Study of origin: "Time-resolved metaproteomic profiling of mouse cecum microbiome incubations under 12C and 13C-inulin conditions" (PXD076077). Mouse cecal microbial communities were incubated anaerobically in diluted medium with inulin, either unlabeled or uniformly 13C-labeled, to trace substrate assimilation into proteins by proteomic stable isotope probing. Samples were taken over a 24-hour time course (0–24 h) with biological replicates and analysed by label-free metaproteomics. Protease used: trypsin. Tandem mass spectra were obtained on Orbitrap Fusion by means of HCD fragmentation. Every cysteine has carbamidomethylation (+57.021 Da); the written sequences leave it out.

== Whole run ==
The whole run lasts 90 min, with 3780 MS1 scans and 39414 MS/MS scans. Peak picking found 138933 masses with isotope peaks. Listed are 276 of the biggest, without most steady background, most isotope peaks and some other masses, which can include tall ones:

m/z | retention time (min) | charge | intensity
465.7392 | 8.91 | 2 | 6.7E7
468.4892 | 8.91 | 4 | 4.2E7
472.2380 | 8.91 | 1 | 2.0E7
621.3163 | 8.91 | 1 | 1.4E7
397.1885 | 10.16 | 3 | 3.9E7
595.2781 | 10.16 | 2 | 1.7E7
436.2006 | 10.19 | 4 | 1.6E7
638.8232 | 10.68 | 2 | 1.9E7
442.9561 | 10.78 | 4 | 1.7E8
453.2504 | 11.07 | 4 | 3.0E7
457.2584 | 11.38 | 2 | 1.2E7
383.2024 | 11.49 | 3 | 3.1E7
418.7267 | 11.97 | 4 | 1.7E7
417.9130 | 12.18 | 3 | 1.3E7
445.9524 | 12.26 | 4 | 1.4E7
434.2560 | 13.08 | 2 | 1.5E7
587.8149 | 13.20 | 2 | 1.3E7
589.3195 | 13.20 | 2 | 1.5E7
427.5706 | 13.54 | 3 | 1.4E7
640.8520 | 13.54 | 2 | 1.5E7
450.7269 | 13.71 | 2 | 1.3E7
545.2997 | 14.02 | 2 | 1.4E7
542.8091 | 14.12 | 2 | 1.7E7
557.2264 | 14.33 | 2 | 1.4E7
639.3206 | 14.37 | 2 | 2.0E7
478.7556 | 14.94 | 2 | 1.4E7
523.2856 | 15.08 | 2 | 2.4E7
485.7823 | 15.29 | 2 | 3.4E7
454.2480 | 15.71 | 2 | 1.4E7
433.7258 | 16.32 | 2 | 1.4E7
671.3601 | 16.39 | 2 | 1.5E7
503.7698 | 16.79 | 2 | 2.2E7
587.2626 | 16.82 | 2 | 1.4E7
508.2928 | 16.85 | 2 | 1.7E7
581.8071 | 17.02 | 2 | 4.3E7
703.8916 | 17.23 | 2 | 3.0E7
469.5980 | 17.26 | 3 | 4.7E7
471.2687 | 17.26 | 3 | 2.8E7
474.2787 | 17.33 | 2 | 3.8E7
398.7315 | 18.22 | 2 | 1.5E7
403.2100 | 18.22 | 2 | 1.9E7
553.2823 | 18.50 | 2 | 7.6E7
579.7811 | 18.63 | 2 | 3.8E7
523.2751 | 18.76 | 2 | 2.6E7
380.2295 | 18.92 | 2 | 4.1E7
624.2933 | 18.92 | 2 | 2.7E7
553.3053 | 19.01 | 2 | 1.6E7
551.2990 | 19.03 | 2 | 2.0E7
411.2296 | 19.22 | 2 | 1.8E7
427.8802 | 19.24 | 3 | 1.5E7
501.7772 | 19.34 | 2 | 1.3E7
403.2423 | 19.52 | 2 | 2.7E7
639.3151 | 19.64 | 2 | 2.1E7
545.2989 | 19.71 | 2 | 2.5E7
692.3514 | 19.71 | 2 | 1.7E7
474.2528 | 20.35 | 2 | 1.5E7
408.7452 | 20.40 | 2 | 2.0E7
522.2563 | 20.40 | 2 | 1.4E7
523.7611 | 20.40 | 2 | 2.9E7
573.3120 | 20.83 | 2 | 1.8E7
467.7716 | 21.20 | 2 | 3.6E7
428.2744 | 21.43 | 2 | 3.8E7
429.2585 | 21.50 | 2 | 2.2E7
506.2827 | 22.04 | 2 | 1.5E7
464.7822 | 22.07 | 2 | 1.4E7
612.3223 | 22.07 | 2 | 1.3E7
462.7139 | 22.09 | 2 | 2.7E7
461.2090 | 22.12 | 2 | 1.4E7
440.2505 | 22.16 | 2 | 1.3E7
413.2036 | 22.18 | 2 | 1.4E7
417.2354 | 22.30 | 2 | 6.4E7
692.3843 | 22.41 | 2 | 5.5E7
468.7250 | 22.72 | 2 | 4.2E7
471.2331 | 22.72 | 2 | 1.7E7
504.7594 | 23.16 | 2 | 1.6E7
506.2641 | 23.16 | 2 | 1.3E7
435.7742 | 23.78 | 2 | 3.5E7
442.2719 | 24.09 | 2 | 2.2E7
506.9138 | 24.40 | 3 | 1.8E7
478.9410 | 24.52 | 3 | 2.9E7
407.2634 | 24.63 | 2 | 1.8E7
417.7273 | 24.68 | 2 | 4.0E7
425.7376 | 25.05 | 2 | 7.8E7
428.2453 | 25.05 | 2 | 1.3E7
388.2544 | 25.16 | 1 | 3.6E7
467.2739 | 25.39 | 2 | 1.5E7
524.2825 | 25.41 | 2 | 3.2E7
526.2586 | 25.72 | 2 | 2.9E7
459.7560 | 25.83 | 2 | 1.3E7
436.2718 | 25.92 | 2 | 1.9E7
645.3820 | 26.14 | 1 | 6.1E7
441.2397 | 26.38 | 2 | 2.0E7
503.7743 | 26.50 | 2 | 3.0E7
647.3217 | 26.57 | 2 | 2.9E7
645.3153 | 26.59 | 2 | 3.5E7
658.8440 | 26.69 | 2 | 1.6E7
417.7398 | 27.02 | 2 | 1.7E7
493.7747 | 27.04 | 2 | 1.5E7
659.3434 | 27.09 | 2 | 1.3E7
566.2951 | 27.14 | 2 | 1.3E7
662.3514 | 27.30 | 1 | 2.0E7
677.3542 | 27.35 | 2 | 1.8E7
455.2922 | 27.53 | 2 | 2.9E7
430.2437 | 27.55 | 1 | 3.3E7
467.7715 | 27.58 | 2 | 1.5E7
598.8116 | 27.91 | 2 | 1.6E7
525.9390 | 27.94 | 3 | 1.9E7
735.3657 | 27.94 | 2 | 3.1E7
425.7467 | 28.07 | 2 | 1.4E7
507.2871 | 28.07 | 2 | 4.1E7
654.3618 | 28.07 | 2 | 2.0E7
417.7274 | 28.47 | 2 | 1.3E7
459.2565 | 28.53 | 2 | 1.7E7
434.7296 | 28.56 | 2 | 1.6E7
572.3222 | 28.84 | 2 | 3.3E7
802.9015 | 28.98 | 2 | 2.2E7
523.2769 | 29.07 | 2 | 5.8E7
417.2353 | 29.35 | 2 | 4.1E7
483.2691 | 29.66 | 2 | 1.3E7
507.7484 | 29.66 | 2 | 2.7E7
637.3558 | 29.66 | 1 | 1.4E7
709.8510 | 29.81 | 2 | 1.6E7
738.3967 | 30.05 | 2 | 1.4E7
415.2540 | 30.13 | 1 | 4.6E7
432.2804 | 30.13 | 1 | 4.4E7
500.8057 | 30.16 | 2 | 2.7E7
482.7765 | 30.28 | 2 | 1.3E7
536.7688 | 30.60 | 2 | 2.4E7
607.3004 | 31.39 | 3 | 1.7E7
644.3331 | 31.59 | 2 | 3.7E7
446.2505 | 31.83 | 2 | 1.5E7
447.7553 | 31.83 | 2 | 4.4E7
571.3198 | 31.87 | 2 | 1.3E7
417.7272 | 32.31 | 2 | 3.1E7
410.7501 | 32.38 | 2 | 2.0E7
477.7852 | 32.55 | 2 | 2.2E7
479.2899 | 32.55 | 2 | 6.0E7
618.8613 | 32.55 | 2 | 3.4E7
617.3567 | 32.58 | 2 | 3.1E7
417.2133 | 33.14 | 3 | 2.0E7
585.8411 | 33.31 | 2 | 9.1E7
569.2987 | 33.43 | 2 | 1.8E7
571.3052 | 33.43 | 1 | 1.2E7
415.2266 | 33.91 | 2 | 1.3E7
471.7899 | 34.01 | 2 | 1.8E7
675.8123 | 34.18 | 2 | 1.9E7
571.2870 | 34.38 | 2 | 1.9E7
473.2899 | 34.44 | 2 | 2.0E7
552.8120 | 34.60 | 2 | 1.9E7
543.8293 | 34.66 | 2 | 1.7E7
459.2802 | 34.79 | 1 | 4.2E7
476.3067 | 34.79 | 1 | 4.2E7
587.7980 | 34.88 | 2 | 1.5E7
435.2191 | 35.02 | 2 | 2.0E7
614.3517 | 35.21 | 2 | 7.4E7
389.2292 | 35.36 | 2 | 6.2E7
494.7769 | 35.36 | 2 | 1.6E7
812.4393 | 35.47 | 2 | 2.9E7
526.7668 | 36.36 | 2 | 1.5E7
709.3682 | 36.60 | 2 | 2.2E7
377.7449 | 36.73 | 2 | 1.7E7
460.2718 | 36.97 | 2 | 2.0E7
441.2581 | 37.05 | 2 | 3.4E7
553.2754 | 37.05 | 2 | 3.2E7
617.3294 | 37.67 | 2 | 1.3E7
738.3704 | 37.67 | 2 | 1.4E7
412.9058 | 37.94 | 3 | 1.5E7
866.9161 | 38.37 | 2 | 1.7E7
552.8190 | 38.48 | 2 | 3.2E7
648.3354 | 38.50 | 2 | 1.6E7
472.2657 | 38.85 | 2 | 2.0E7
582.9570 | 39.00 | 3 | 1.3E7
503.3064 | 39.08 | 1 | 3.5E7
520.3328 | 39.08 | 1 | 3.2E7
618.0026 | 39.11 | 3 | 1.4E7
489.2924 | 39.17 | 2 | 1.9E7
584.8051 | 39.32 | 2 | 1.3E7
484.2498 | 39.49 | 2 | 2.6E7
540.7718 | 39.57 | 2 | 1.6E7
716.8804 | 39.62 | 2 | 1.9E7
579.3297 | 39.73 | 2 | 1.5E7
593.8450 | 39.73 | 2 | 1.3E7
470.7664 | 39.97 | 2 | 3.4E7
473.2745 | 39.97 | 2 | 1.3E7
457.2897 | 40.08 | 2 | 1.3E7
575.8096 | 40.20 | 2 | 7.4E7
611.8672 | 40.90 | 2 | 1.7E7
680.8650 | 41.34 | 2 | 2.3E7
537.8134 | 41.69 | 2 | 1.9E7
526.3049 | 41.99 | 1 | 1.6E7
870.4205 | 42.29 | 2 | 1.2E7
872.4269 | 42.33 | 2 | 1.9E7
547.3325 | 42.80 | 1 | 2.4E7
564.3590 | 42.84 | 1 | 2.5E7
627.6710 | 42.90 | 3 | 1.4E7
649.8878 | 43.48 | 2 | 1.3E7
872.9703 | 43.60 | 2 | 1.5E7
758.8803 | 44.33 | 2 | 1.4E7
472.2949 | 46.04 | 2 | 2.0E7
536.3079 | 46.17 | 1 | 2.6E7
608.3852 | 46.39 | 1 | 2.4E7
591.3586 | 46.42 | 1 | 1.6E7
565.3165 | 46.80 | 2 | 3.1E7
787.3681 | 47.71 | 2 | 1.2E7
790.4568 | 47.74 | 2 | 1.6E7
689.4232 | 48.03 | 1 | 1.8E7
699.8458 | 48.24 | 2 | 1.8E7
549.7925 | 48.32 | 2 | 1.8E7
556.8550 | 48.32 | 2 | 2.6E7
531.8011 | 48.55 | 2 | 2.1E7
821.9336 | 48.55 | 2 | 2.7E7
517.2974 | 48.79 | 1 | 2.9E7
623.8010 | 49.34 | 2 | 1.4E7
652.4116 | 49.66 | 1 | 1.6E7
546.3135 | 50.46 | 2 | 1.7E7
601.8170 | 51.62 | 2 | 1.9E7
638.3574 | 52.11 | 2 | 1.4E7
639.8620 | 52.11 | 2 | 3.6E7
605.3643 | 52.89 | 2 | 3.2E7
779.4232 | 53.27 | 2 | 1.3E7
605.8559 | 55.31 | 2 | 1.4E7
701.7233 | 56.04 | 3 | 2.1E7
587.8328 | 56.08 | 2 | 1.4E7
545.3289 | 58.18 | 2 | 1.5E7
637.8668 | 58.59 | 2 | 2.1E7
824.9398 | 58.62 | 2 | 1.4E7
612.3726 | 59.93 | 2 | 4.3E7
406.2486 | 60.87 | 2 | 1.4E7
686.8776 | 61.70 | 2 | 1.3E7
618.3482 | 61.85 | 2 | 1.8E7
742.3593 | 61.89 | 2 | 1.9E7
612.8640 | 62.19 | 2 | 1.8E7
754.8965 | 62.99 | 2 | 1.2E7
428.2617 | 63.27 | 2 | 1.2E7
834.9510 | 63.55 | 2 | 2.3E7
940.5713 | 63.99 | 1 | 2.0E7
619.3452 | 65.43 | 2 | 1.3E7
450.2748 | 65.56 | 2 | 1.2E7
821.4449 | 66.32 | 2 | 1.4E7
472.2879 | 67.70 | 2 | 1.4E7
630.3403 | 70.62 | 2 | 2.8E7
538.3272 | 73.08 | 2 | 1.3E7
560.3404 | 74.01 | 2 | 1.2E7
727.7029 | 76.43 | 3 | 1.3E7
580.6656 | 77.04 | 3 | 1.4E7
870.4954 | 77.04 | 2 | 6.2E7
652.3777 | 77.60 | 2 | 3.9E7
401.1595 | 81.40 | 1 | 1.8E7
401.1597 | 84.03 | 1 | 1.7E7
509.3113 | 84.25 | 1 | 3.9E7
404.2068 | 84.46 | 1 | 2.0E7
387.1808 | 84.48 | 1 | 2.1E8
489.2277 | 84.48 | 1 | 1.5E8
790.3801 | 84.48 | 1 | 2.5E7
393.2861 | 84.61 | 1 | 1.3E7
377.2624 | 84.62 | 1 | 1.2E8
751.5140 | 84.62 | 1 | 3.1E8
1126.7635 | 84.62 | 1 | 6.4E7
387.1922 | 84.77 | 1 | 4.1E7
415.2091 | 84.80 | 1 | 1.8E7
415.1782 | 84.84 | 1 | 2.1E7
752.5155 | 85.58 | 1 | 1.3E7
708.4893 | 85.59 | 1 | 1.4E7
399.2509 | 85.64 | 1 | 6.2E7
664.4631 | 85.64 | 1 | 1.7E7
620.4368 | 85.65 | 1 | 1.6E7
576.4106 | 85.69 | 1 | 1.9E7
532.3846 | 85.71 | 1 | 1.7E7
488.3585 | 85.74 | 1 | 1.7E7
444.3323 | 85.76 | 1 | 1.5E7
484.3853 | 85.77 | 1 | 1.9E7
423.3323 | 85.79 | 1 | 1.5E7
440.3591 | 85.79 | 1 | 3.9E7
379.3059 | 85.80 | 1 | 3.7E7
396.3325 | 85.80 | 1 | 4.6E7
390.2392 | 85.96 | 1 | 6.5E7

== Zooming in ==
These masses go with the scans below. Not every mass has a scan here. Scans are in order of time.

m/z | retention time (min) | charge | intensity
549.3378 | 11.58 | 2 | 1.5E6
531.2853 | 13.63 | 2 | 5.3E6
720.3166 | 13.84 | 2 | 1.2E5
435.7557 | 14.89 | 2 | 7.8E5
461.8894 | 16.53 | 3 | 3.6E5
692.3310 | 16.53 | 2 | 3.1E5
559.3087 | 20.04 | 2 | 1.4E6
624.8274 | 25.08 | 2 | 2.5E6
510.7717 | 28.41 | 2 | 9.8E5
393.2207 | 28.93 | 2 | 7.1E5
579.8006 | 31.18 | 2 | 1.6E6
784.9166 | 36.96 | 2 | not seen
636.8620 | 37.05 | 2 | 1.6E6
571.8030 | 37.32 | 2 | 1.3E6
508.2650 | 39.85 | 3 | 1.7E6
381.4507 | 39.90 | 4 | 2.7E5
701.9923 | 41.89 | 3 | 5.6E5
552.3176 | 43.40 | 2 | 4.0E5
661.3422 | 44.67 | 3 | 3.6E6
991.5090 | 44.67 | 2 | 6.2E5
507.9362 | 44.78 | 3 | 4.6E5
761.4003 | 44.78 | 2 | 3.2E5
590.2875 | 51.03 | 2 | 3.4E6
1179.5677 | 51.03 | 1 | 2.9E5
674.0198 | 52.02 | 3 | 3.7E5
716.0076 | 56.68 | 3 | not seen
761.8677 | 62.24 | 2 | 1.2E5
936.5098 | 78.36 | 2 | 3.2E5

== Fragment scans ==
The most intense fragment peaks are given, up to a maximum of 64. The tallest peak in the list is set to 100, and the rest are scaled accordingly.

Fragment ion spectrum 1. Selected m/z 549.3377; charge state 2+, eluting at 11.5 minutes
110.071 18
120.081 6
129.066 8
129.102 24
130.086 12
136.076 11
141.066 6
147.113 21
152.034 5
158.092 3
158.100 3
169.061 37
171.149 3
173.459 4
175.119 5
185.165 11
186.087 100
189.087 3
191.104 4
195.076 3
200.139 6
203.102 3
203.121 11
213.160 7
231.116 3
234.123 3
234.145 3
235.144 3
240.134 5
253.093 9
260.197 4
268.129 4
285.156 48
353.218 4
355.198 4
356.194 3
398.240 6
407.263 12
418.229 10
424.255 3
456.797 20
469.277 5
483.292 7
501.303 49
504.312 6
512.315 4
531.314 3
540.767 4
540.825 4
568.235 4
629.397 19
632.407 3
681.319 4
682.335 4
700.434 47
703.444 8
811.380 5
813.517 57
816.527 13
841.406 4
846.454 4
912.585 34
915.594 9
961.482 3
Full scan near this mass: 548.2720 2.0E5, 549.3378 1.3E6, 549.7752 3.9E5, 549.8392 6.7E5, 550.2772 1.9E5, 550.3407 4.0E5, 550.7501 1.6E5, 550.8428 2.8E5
Peak labels:
147.113  y(1)+ +K
260.197  y(2)+ +I
501.303  y(5)+ +PGS
629.397  y(6)+ +K
700.434  y(7)+ +A
813.517  y(8)+ +L
407.263  y(8)++
912.585  y(9)+ +V
456.797  y(9)++
186.087  b(2)+ +GQ
285.156  b(3)+ +V
398.240  b(4)+ +L
469.277  b(5)+ +A
129.102  y(1)-H2O+
130.086  y(1)-NH3+
483.292  y(5)-H2O+
512.315  y(10)-NH3++
169.061  b(2)-NH3+
268.129  b(3)-NH3+
158.092  a(2)+
540.825  precursor-NH3++
185.165  internal-VL-CO
200.139  internal-AK
213.160  internal-VL
355.198  internal-PGSI
Rank 1: GQVLAKPGSIK
How sure: 0.99

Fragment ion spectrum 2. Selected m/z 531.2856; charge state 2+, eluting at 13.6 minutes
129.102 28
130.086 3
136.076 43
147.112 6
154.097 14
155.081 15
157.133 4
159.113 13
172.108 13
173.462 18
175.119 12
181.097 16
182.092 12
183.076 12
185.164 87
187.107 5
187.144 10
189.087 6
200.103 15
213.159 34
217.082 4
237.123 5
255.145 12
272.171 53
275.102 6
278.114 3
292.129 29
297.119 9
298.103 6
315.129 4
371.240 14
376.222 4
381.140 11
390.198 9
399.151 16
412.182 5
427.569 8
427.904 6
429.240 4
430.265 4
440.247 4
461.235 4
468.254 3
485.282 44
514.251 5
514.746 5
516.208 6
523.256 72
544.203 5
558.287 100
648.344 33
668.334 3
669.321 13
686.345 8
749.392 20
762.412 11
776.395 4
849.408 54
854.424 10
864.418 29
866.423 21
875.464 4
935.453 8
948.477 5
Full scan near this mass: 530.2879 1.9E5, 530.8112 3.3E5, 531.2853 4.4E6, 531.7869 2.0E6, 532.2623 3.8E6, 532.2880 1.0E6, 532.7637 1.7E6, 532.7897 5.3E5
Peak labels:
147.112  y(1)+ +K
390.198  y(4)+ +GGE
461.235  y(5)+ +A
558.287  y(6)+ +P
686.345  y(7)+ +Q
849.408  y(8)+ +Y
948.477  y(9)+ +V
213.159  b(2)+ +LV
376.222  b(3)+ +Y
129.102  y(1)-H2O+
130.086  y(1)-NH3+
668.334  y(7)-H2O+
669.321  y(7)-NH3+
185.164  a(2)+
315.129  internal-AGGE
412.182  internal-PAGGE
136.076  imm(Y)
Rank 1: LVYQPAGGEK
How sure: 0.99

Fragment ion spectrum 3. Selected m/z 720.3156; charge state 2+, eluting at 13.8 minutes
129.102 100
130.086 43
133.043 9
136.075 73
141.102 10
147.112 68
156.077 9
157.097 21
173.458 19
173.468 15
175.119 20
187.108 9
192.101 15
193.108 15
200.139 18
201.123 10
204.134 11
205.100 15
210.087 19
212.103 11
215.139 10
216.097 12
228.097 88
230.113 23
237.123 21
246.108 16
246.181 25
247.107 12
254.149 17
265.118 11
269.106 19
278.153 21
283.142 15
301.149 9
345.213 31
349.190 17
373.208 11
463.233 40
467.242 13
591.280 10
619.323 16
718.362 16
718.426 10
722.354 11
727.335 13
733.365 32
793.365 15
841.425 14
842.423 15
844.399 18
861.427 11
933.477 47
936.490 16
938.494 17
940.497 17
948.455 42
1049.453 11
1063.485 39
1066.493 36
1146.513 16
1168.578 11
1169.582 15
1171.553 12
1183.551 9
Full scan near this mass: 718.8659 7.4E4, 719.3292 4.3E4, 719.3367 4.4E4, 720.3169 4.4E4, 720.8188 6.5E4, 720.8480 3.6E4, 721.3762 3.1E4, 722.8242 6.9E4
Peak labels:
147.112  y(1)+ +K
278.153  y(2)+ +M
349.190  y(3)+ +A
463.233  y(4)+ +N
619.323  y(6)+ +GV
733.365  y(7)+ +N
861.427  y(8)+ +Q
948.455  y(9)+ +S
1063.485  y(10)+ +D
246.108  b(3)+ +GST
129.102  y(1)-H2O+
130.086  y(1)-NH3+
844.399  y(8)-NH3+
228.097  b(3)-H2O+
Rank 1: GSTMDSQNGVNAMK
How sure: 0.99

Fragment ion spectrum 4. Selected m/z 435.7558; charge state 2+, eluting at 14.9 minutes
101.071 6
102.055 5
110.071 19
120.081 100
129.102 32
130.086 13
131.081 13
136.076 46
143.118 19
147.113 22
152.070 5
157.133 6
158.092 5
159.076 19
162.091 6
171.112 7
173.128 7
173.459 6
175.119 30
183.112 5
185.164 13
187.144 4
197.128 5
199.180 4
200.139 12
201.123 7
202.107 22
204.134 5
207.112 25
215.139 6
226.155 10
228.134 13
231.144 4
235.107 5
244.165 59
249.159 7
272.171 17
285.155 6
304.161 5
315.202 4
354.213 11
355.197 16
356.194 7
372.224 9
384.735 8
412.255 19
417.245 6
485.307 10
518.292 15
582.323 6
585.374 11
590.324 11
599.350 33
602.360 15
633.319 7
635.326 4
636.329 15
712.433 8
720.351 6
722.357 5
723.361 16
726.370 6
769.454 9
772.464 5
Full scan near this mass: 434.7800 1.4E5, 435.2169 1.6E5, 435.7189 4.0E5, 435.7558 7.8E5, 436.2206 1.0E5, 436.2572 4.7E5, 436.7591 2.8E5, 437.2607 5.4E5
Peak labels:
147.113  y(1)+ +K
244.165  y(2)+ +P
372.224  y(3)+ +Q
485.307  y(4)+ +L
599.350  y(5)+ +N
712.433  y(6)+ +I
769.454  y(7)+ +G
159.076  b(2)+ +TG
129.102  y(1)-H2O+
130.086  y(1)-NH3+
226.155  y(2)-H2O+
354.213  y(3)-H2O+
355.197  y(3)-NH3+
582.323  y(5)-NH3+
131.081  a(2)+
285.155  internal-GIN
356.194  internal-NLQ
101.071  imm(Q)
Rank 1: TGINLQPK
How sure: 0.99

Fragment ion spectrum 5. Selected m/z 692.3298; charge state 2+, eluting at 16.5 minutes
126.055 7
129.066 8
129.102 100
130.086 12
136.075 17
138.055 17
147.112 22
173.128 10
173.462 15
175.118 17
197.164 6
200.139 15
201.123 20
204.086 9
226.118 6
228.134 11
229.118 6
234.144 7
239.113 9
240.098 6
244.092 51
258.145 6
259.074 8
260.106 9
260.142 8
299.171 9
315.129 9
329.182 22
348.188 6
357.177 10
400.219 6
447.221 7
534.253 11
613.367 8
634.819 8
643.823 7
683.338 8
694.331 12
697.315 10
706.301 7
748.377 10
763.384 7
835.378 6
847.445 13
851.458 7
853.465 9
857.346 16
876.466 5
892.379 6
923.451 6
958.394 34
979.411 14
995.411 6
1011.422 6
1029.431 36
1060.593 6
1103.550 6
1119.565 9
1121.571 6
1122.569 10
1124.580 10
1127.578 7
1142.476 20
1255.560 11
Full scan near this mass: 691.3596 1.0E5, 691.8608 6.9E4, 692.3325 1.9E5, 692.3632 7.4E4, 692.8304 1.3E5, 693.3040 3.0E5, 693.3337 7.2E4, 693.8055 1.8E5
Peak labels:
147.112  y(1)+ +K
234.144  y(2)+ +S
348.188  y(3)+ +N
706.301  y(6)+ +NDE
892.379  y(7)+ +W
979.411  y(8)+ +S
1142.476  y(9)+ +Y
1255.560  y(10)+ +L
129.102  y(1)-H2O+
130.086  y(1)-NH3+
136.075  imm(Y)
Rank 1: KLYSWNDENSK
How sure: 0.99
Another precursor seems to contribute: AGDIATCYSNADK (2+), giving b(2)+ 129.066, b(3)+ 244.092, b(4)+ 357.177, y(4)+ 447.221, y(5)+ 534.253, y(6)+ 697.315, y(7)+ 857.346, y(8)+ 958.394, y(9)+ 1029.431

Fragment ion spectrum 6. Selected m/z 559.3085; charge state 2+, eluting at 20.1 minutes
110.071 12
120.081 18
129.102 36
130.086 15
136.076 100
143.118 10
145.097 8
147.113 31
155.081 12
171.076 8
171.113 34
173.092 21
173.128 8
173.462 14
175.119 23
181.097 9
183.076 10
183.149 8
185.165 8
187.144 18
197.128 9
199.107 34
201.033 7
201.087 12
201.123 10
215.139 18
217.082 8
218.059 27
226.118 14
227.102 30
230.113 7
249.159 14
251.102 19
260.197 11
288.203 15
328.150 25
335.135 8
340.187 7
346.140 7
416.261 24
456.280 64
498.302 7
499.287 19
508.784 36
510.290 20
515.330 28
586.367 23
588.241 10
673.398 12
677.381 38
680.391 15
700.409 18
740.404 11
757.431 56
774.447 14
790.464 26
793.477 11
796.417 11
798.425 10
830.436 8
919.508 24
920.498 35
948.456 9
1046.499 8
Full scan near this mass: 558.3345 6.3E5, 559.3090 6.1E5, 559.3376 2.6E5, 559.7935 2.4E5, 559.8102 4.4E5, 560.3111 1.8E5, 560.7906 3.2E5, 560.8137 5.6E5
Peak labels:
147.113  y(1)+ +K
260.197  y(2)+ +I
677.381  y(6)+
790.464  y(7)+ +I
919.508  y(8)+ +E
508.784  y(9)++ +P
199.107  b(2)+ +TP
328.150  b(3)+ +E
129.102  y(1)-H2O+
130.086  y(1)-NH3+
181.097  b(2)-H2O+
171.113  a(2)+
340.187  internal-PEI
Rank 1: TPEISTTQIK
How sure: 0.99

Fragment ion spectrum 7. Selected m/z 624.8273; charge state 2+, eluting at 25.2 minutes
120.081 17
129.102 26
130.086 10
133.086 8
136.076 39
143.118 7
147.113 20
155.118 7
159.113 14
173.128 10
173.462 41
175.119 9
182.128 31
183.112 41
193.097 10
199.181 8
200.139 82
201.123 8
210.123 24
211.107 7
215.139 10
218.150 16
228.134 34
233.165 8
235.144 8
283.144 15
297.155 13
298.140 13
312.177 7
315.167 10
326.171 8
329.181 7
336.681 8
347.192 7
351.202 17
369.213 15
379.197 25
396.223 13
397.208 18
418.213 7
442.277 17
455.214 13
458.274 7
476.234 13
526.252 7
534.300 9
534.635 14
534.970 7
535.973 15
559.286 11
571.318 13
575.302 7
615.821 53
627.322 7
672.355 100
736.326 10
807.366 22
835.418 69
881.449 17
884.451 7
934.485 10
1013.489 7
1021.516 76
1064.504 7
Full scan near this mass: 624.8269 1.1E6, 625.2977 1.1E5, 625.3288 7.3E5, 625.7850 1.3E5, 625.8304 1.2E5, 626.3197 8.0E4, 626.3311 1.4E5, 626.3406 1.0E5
Peak labels:
147.113  y(1)+ +K
218.150  y(2)+ +A
347.192  y(3)+ +E
476.234  y(4)+ +E
575.302  y(5)+ +V
672.355  y(6)+ +P
336.681  y(6)++
835.418  y(7)+ +Y
418.213  y(7)++
934.485  y(8)+ +V
1021.516  y(9)+ +S
228.134  b(2)+ +QV
315.167  b(3)+ +S
129.102  y(1)-H2O+
130.086  y(1)-NH3+
201.123  y(2)-NH3+
329.181  y(3)-H2O+
210.123  b(2)-H2O+
211.107  b(2)-NH3+
297.155  b(3)-H2O+
298.140  b(3)-NH3+
396.223  b(4)-H2O+
397.208  b(4)-NH3+
559.286  b(5)-H2O+
884.451  b(8)-H2O+
1013.489  b(9)-H2O+
200.139  a(2)+
615.821  precursor-H2O++
326.171  internal-PVE
455.214  internal-PVEE
526.252  internal-PVEEA
136.076  imm(Y)
Rank 1: QVSVYPVEEAK
How sure: 0.99

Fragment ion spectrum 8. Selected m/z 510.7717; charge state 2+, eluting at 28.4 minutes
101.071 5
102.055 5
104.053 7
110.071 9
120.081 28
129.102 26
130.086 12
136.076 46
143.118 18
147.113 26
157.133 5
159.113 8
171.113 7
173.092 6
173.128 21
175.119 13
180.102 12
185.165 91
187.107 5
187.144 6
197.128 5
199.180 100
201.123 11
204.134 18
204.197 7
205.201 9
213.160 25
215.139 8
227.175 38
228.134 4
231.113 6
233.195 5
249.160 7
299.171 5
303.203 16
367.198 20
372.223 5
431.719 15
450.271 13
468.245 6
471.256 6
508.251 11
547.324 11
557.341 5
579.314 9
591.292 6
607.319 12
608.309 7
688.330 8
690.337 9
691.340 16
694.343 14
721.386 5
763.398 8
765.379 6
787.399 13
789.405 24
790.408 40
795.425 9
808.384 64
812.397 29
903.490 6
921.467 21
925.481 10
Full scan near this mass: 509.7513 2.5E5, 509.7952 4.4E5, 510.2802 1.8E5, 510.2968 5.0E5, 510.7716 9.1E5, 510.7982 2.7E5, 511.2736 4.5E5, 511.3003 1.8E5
Peak labels:
147.113  y(1)+ +K
303.203  y(3)+ +GV
450.271  y(4)+ +F
579.314  y(5)+ +E
694.343  y(6)+ +D
808.384  y(7)+ +N
921.467  y(8)+ +L
213.160  b(2)+ +VL
129.102  y(1)-H2O+
130.086  y(1)-NH3+
185.165  a(2)+
102.055  imm(E)
120.081  imm(F)
Rank 1: VLNDEFGVK
How sure: 0.98

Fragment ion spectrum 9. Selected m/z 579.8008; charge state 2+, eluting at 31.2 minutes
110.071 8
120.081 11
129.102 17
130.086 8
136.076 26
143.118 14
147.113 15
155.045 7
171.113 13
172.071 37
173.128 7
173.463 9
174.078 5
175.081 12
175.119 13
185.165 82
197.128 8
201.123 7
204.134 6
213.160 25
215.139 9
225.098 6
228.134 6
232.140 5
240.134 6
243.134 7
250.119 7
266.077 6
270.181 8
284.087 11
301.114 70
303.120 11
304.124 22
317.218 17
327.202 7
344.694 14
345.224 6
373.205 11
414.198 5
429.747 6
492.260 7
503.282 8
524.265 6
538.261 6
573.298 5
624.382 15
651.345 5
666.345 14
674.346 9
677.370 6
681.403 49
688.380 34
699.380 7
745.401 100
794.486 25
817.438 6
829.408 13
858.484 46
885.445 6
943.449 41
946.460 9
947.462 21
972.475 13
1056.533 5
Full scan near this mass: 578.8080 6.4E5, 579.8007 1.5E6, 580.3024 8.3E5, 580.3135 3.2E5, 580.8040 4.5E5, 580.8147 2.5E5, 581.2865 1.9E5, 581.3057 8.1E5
Peak labels:
175.119  y(1)+ +R
232.140  y(2)+ +G
345.224  y(3)+ +I
492.260  y(4)+ +M(+15.99)
688.380  y(6)+ +PV
344.694  y(6)++
745.401  y(7)+ +G
373.205  y(7)++
858.484  y(8)+ +I
429.747  y(8)++
172.071  b(2)+ +NG
301.114  b(3)+ +E
414.198  b(4)+ +I
624.382  y(6)-CH4SO+
681.403  y(7)-CH4SO+
794.486  y(8)-CH4SO+
155.045  b(2)-NH3+
284.087  b(3)-NH3+
Rank 1: NGEIGPVM(+15.99)IGR
How sure: 0.95
Another precursor seems to contribute: VINYYADGIK (2+), giving y(1)+ 147.113, b(2)+ 213.160, y(3)+ 317.218, b(3)+ 327.202, y(5)+ 503.282, y(6)+ 666.345, y(7)+ 829.408, y(8)+ 943.449, y(9)+ 1056.533

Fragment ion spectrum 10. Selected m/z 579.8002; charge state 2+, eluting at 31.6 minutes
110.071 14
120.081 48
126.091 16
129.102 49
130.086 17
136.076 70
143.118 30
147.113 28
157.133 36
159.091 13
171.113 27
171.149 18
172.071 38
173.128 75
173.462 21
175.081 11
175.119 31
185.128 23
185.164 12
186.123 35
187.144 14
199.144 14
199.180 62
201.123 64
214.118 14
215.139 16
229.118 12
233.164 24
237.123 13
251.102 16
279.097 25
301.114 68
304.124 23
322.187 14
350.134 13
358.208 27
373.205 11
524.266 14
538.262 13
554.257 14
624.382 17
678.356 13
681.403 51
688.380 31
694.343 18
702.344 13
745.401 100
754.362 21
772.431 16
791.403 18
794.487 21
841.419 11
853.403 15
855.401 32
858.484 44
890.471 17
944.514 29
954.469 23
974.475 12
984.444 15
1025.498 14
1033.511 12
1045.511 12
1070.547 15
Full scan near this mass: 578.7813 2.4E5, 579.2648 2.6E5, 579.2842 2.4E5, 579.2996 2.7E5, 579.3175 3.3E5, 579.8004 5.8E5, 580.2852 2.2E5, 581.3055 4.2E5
The same precursor as scan 9 and at about the same time. Shared peaks include scan 9's b(2)+, b(3)+, y(1)+, y(6)+, y(7)+, y(7)++ and y(8)+.
Peak labels:
175.119  y(1)+ +R
688.380  y(6)+
745.401  y(7)+ +G
373.205  y(7)++
858.484  y(8)+ +I
172.071  b(2)+ +NG
301.114  b(3)+ +E
624.382  y(6)-CH4SO+
681.403  y(7)-CH4SO+
794.487  y(8)-CH4SO+
Rank 1: NGEIGPVM(+15.99)IGR
How sure: 0.98

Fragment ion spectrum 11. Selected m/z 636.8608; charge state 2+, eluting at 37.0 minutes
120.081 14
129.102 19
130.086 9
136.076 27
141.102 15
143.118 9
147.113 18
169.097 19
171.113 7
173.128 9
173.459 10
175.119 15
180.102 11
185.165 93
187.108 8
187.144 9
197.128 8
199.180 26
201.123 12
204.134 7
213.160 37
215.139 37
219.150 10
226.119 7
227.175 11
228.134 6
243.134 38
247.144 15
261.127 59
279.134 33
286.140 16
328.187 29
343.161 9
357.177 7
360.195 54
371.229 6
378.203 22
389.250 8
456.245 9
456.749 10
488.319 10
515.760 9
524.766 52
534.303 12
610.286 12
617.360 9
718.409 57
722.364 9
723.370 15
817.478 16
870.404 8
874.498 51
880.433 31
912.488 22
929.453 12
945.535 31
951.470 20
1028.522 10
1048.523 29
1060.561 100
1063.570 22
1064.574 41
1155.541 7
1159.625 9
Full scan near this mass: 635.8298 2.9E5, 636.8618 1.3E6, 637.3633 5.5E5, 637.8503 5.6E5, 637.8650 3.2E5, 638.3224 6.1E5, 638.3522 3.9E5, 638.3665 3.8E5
Peak labels:
175.119  y(1)+ +R
389.250  y(3)+ +TI
488.319  y(4)+ +V
617.360  y(5)+ +E
718.409  y(6)+ +T
817.478  y(7)+ +V
874.498  y(8)+ +G
945.535  y(9)+ +A
1060.561  y(10)+ +D
1159.625  y(11)+ +V
213.160  b(2)+ +IV
328.187  b(3)+ +D
456.245  b(5)+ +AG
185.165  a(2)+
228.134  internal-AGV
286.140  internal-VDA
343.161  internal-VDAG
Rank 1: IVDAGVTEVTIR
How sure: 0.99

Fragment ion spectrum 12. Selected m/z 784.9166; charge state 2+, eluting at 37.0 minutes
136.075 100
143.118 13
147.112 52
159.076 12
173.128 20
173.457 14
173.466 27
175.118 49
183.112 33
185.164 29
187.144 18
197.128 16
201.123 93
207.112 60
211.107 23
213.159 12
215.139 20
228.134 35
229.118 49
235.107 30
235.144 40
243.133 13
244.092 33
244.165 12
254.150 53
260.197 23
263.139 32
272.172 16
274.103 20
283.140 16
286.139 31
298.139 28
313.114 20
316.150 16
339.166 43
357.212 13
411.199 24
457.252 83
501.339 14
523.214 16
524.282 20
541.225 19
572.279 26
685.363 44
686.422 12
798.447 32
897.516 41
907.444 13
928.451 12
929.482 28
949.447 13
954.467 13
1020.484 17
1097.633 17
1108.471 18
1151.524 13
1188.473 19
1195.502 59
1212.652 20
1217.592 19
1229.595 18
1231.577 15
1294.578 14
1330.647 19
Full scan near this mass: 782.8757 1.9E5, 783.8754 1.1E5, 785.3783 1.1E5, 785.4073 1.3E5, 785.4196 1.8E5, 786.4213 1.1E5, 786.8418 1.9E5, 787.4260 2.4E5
Peak labels:
147.112  y(1)+ +K
260.197  y(2)+ +I
501.339  y(4)+ +QI
686.422  y(6)+ +GQ
897.516  y(8)+ +NP
1097.633  y(10)+ +SL
1212.652  y(11)+ +D
229.118  b(2)+ +EV
211.107  b(2)-H2O+
339.166  b(3)-H2O+
541.225  b(5)-H2O+
201.123  a(2)+
283.140  internal-PGQ
298.139  internal-DSL-H2O
316.150  internal-DSL
411.199  internal-PGQQ
524.282  internal-PGQQI
Rank 1: EVQDSLNPGQQIIK
How sure: 0.99

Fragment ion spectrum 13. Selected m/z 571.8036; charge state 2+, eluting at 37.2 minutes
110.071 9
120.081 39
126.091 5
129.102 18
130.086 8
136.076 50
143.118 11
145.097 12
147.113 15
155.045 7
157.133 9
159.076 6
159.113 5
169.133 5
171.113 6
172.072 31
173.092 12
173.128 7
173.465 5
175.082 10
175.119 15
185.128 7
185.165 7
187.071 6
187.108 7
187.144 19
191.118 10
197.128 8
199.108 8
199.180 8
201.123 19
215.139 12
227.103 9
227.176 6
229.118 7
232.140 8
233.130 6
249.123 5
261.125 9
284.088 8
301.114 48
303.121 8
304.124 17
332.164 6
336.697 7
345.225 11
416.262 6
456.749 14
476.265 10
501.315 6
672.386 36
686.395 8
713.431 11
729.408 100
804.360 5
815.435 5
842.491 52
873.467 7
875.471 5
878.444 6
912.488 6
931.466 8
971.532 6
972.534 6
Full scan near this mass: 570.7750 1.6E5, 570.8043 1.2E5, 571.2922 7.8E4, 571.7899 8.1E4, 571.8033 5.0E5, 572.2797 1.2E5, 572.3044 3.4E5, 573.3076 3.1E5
Relative to scan 10, the neutral mass is about 15.99 Da lighter. Shared peaks include scan 10's b(2)+, b(3)+ and y(1)+. Shifted by that mass: scan 10's y(6)+ to 672.386, y(7)+ to 729.408, y(8)+ to 842.491.
Peak labels:
175.119  y(1)+ +R
232.140  y(2)+ +G
345.225  y(3)+ +I
476.265  y(4)+ +M
672.386  y(6)+ +PV
336.697  y(6)++
729.408  y(7)+ +G
842.491  y(8)+ +I
971.532  y(9)+ +E
172.072  b(2)+ +NG
301.114  b(3)+ +E
155.045  b(2)-NH3+
284.088  b(3)-NH3+
143.118  internal-IG-CO
159.076  internal-GE-CO
169.133  internal-PV-CO
171.113  internal-IG
187.071  internal-GE
197.128  internal-PV
972.534  y(9)+ isotope
Rank 1: NGEIGPVMIGR
How sure: 0.95

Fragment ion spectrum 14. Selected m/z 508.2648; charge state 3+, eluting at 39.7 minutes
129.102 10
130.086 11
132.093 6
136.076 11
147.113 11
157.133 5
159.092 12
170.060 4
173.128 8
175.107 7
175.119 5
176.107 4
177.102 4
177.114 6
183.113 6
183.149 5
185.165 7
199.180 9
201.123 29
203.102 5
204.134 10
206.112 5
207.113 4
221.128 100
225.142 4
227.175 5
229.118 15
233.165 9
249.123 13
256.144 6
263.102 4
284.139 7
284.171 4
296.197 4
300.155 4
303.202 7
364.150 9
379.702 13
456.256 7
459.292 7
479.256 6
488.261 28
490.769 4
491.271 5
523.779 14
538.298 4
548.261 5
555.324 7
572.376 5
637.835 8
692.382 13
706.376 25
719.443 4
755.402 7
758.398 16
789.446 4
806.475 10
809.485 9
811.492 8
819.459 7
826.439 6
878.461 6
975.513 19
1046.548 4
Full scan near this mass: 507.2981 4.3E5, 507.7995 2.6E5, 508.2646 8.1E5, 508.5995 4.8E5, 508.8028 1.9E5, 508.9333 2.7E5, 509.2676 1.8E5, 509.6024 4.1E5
Peak labels:
147.113  y(1)+ +K
284.171  y(2)+ +H
456.256  y(4)+ +AT
555.324  y(5)+ +V
692.382  y(6)+ +H
878.461  y(7)+ +W
975.513  y(8)+ +P
488.261  y(8)++
1046.548  y(9)+ +A
523.779  y(9)++
637.835  y(11)++ +DI
249.123  b(2)+ +TF
364.150  b(3)+ +D
129.102  y(1)-H2O+
130.086  y(1)-NH3+
538.298  y(5)-NH3+
479.256  y(8)-H2O++
221.128  a(2)+
201.123  internal-DI-CO
229.118  internal-DI
256.144  internal-PW-CO
263.102  internal-FD
284.139  internal-PW
300.155  internal-DIA
159.092  imm(W)
Rank 1: TFDIAPWHVATHK
How sure: 0.99

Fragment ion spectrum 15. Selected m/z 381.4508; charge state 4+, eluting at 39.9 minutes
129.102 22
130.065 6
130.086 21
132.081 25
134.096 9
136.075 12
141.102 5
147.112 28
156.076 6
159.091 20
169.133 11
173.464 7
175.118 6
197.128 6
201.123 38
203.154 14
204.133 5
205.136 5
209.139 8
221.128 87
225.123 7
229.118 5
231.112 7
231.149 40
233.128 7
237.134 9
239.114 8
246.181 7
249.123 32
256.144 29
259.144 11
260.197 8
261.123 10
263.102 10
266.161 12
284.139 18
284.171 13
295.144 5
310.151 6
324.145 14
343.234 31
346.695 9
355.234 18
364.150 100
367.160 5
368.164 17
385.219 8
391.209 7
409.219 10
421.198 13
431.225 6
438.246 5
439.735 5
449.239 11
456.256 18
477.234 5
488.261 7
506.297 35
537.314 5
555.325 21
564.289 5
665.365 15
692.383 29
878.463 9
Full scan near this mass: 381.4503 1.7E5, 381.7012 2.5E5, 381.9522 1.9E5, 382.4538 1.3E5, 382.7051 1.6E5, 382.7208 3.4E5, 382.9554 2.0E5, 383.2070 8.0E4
The same neutral mass as scan 14, in a different charge state and at about the same time. Recurring here: scan 14's b(3)+, y(1)+, y(2)+, y(4)+, y(5)+, y(6)+, y(7)+ and y(8)++.
Peak labels:
147.112  y(1)+ +K
284.171  y(2)+ +H
385.219  y(3)+ +T
456.256  y(4)+ +A
555.325  y(5)+ +V
692.383  y(6)+ +H
346.695  y(6)++
878.463  y(7)+ +W
439.735  y(7)++
488.261  y(8)++ +P
249.123  b(2)+ +TF
364.150  b(3)+ +D
477.234  b(4)+ +I
129.102  y(1)-H2O+
130.086  y(1)-NH3+
266.161  y(2)-H2O+
438.246  y(4)-H2O+
537.314  y(5)-H2O+
431.225  y(7)-NH3++
231.112  b(2)-H2O+
221.128  a(2)+
449.239  a(4)+
201.123  internal-DI-CO
209.139  internal-HV-CO
229.118  internal-DI
237.134  internal-HV
239.114  internal-TH
256.144  internal-PW-CO
263.102  internal-FD
284.139  internal-PW
310.151  internal-ATH
324.145  internal-WH
409.219  internal-HVAT
421.198  internal-PWH
159.091  imm(W)
Rank 1: TFDIAPWHVATHK
How sure: 0.99

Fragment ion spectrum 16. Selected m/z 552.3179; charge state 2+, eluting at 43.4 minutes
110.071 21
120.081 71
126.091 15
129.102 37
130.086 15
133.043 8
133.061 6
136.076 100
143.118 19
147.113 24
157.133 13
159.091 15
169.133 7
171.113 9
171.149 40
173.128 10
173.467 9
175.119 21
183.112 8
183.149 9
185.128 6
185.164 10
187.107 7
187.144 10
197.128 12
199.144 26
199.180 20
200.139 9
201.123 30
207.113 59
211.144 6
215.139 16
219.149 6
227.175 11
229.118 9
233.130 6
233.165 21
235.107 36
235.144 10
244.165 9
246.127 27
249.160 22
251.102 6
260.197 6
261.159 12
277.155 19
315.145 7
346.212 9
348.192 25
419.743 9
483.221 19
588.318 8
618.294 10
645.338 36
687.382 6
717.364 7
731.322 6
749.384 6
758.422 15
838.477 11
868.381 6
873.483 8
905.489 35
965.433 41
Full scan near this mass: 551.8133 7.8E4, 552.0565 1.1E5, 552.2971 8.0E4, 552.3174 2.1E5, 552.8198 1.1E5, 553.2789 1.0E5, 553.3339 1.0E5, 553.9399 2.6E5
Peak labels:
147.113  y(1)+ +K
588.318  y(5)+
645.338  y(6)+ +G
758.422  y(7)+ +L
905.489  y(8)+ +F
199.144  b(2)+ +VV
346.212  b(3)+ +F
129.102  y(1)-H2O+
130.086  y(1)-NH3+
200.139  y(2)-H2O+
201.123  y(2)-NH3+
171.149  a(2)+
120.081  imm(F)
133.043  imm(C(cam))
Rank 1: VVFLGPCIAK
How sure: 0.50
Other candidates: VVFIGPCIAK (prob. 0.50)

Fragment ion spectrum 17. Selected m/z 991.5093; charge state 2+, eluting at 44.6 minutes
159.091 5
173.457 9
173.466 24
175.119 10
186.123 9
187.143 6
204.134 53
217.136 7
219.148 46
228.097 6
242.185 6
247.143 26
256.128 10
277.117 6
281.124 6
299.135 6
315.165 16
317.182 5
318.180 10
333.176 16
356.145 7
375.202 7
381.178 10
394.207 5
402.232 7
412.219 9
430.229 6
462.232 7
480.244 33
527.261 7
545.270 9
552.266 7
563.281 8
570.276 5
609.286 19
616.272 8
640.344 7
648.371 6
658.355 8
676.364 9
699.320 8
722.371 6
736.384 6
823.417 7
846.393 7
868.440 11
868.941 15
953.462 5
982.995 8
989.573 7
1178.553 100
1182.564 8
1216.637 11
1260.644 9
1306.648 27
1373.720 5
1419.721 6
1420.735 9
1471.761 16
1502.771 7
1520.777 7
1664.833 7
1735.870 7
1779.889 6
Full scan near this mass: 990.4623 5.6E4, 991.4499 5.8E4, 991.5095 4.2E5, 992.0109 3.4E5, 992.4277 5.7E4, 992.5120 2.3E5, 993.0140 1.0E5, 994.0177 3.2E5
Peak labels:
204.134  y(2)+ +GK
333.176  y(3)+ +E
480.244  y(4)+ +F
609.286  y(5)+ +E
722.371  y(6)+ +I
823.417  y(7)+ +T
1178.553  y(10)+ +PEE
1306.648  y(11)+ +K
1419.721  y(12)+ +L
1520.777  y(13)+ +T
1664.833  y(15)+ +GS
1735.870  y(16)+ +A
868.440  y(16)++
247.143  b(2)+ +FV
318.180  b(3)+ +A
375.202  b(4)+ +G
462.232  b(5)+ +S
563.281  b(6)+ +T
676.364  b(7)+ +L
1260.644  b(12)+
1373.720  b(13)+ +I
1502.771  b(14)+ +E
186.123  y(2)-H2O+
315.165  y(3)-H2O+
545.270  b(6)-H2O+
658.355  b(7)-H2O+
219.148  a(2)+
648.371  a(7)+
982.995  precursor-NH3++
242.185  internal-LK
277.117  internal-EF
356.145  internal-PEE
570.276  internal-PEETI
699.320  internal-PEETIE
868.941  y(16)++ isotope
1420.735  y(12)+ isotope
Rank 1: FVAGSTLKPEETIEFEGK
How sure: 0.99

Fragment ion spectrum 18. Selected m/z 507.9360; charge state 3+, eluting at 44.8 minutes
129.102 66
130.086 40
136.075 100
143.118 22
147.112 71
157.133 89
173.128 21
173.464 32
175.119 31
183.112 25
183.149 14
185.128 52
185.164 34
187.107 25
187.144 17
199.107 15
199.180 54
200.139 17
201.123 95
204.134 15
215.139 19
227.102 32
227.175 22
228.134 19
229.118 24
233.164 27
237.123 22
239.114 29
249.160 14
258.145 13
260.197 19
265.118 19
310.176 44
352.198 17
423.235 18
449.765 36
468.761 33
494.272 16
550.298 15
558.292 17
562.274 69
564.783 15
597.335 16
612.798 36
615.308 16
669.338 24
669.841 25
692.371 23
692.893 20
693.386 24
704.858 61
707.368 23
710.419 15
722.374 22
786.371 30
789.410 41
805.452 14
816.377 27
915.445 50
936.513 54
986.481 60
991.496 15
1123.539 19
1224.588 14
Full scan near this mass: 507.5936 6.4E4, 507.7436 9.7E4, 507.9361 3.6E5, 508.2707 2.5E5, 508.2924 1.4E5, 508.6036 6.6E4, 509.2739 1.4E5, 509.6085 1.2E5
Peak labels:
147.112  y(1)+ +K
310.176  y(2)+ +Y
558.292  y(4)+ +TF
816.377  y(6)+ +EE
915.445  y(7)+ +V
986.481  y(8)+ +A
1123.539  y(9)+ +H
562.274  y(9)++
1224.588  y(10)+ +T
612.798  y(10)++
669.338  y(11)++ +I
704.858  y(12)++ +A
185.128  b(2)+ +IA
129.102  y(1)-H2O+
130.086  y(1)-NH3+
157.133  a(2)+
352.198  internal-ITH
423.235  internal-AITH
136.075  imm(Y)
669.841  y(11)++ isotope
Rank 1: IAITHAVEETFYK
How sure: 0.99

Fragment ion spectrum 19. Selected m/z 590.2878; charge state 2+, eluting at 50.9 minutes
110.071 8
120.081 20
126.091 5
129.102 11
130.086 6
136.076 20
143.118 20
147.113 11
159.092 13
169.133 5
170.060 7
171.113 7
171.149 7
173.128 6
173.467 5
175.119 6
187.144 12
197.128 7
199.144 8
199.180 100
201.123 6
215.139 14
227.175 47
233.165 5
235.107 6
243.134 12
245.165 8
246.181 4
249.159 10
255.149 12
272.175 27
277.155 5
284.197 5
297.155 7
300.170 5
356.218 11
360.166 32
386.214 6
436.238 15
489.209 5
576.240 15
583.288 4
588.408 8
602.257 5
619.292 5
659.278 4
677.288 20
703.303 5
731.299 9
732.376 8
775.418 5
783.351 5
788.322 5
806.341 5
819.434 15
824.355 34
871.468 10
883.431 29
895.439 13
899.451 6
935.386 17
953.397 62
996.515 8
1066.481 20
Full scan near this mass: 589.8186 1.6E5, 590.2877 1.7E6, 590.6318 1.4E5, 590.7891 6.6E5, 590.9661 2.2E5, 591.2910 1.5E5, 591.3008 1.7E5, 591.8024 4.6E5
Peak labels:
360.166  y(3)+ +HGF
489.209  y(4)+ +E
576.240  y(5)+ +S
677.288  y(6)+ +T
824.355  y(7)+ +F
953.397  y(8)+ +E
1066.481  y(9)+ +L
227.175  b(2)+ +IL
356.218  b(3)+ +E
659.278  y(6)-H2O+
806.341  y(7)-H2O+
935.386  y(8)-H2O+
199.180  a(2)+
215.139  internal-LE-CO
243.134  internal-LE
110.071  imm(H)
120.081  imm(F)
Rank 1: ILEFTSEHGF
How sure: 0.99

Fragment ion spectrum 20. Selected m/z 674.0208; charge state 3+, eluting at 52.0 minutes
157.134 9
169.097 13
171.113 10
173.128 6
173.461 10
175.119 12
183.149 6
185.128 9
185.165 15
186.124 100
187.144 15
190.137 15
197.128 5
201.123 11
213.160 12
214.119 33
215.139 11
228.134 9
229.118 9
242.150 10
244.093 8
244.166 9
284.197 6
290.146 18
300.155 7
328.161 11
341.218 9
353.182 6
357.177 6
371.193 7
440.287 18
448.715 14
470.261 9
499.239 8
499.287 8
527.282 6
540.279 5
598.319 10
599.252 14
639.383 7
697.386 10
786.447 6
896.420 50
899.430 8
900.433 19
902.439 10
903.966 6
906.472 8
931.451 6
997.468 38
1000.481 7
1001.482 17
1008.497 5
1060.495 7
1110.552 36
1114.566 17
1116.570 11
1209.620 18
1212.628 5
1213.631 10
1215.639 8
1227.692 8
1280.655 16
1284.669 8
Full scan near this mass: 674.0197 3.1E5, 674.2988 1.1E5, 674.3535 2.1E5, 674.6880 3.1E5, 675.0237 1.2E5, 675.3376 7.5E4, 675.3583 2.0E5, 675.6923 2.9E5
Peak labels:
175.119  y(1)+ +R
290.146  y(2)+ +D
599.252  y(5)+ +HGD
896.420  y(8)+ +PTV
448.715  y(8)++
997.468  y(9)+ +T
499.239  y(9)++
1110.552  y(10)+ +I
1209.620  y(11)+ +V
1280.655  y(12)+ +A
903.966  y(18)++
214.119  b(2)+ +NV
328.161  b(4)+ +GG
186.124  a(2)+
157.134  internal-LA-CO
171.113  internal-GI
173.128  internal-TV-CO
185.128  internal-LA
185.165  internal-VI-CO
187.144  internal-IT-CO
197.128  internal-IT-H2O
201.123  internal-TV
213.160  internal-VI
215.139  internal-IT
228.134  internal-GGI
242.150  internal-GLA
284.197  internal-LAV
300.155  internal-GIE
341.218  internal-GLAV
357.177  internal-GGIE
371.193  internal-EGLA
Rank 1: NVGGIEGLAVITPTVHGDDR
How sure: 0.99

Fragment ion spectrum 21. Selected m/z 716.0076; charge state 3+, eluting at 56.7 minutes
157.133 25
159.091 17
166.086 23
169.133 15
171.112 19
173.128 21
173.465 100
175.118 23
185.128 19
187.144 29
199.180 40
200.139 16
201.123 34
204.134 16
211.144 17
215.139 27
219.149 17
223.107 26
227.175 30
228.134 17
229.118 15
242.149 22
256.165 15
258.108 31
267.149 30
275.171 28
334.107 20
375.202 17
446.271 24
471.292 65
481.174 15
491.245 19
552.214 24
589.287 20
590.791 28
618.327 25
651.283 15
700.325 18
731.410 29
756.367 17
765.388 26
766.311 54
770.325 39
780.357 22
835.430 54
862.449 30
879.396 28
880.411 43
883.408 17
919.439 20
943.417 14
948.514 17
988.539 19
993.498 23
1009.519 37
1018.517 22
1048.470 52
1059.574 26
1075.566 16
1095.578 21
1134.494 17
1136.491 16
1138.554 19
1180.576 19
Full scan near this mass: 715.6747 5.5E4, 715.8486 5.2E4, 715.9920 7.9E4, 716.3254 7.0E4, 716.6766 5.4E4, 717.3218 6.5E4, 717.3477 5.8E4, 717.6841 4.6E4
Peak labels:
275.171  y(3)+ +GAK
471.292  y(5)+ +PV
618.327  y(6)+ +M(+15.99)
731.410  y(7)+ +I
862.449  y(8)+ +M
1009.519  y(9)+ +F
1138.554  y(10)+ +E
552.214  b(5)+
651.283  b(6)+ +V
766.311  b(7)+ +D
879.396  b(8)+ +I
1136.491  b(10)+ +QE
200.139  y(2)-H2O+
201.123  y(2)-NH3+
228.134  internal-VGA
Rank 1: HADNNVDIQEFMIM(+15.99)PVGAK as its M+1 isotope
How sure: 0.99

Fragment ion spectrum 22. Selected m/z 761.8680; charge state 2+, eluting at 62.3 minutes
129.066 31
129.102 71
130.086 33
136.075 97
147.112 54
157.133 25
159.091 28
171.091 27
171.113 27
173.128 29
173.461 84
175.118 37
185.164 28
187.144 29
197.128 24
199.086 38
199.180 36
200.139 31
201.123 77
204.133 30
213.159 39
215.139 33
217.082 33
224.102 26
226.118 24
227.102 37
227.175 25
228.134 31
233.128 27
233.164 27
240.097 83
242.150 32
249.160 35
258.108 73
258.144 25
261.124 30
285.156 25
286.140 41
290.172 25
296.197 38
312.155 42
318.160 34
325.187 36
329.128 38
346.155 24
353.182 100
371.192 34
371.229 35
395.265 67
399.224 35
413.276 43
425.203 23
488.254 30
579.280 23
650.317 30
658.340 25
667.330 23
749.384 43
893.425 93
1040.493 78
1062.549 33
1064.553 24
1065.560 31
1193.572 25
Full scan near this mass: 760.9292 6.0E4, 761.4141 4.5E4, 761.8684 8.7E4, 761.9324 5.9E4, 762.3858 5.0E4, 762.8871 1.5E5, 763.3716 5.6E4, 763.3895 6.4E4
Peak labels:
147.112  y(1)+ +K
579.280  y(5)+
650.317  y(6)+ +A
749.384  y(7)+ +V
1193.572  y(11)+
217.082  b(2)+ +DT
129.102  y(1)-H2O+
130.086  y(1)-NH3+
258.144  y(2)-H2O+
312.155  b(3)-H2O+
Rank 1: DTLTDEVVATAMEK
How sure: 0.90

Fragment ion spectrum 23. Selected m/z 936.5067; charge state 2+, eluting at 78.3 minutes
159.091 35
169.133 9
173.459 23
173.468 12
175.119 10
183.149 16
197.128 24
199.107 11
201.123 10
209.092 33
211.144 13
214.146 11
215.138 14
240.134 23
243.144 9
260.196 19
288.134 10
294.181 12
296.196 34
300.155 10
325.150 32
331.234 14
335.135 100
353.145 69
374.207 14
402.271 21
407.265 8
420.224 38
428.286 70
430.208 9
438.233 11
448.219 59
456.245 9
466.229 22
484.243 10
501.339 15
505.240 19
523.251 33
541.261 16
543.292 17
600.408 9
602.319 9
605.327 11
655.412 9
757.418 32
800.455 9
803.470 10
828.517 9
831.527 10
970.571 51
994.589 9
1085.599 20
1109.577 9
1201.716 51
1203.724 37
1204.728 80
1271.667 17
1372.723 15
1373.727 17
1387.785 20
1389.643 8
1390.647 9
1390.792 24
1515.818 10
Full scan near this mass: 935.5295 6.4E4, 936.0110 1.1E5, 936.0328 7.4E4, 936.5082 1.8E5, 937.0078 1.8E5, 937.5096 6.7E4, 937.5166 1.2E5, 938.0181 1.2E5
Peak labels:
260.196  y(2)+ +LK
331.234  y(3)+ +A
402.271  y(4)+ +A
501.339  y(5)+ +V
600.408  y(6)+ +V
828.517  y(8)+ +LD
1201.716  y(11)+ +PLY
1387.785  y(13)+ +GE
209.092  b(2)-H2O+
199.107  a(2)+
Rank 1: EPGAQGEPLYLDVVAALK as its M+2 isotope
How sure: 0.90

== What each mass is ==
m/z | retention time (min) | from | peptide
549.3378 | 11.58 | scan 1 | GQVLAKPGSIK
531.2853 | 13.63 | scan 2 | LVYQPAGGEK
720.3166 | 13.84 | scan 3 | GSTMDSQNGVNAMK
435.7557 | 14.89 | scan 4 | TGINLQPK
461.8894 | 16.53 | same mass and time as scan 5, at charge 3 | KLYSWNDENSK
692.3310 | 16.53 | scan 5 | KLYSWNDENSK
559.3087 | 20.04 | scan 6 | TPEISTTQIK
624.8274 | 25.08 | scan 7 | QVSVYPVEEAK
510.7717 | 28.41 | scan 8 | VLNDEFGVK
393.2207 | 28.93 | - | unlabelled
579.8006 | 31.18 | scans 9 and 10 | NGEIGPVM(+15.99)IGR
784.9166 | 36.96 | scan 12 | EVQDSLNPGQQIIK
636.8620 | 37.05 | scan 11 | IVDAGVTEVTIR
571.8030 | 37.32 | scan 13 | NGEIGPVMIGR
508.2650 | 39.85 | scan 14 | TFDIAPWHVATHK
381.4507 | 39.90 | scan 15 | TFDIAPWHVATHK
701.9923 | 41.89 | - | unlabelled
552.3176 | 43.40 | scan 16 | VVFLGPCIAK (I or L uncertain)
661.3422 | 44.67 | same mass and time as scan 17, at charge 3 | FVAGSTLKPEETIEFEGK
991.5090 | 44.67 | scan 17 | FVAGSTLKPEETIEFEGK
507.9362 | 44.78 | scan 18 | IAITHAVEETFYK
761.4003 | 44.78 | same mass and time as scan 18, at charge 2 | IAITHAVEETFYK
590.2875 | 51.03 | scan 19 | ILEFTSEHGF
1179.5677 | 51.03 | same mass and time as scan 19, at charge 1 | ILEFTSEHGF
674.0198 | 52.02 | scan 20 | NVGGIEGLAVITPTVHGDDR
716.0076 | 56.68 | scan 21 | HADNNVDIQEFMIM(+15.99)PVGAK as its M+1 isotope
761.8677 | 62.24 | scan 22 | DTLTDEVVATAMEK
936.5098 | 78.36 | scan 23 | EPGAQGEPLYLDVVAALK as its M+2 isotope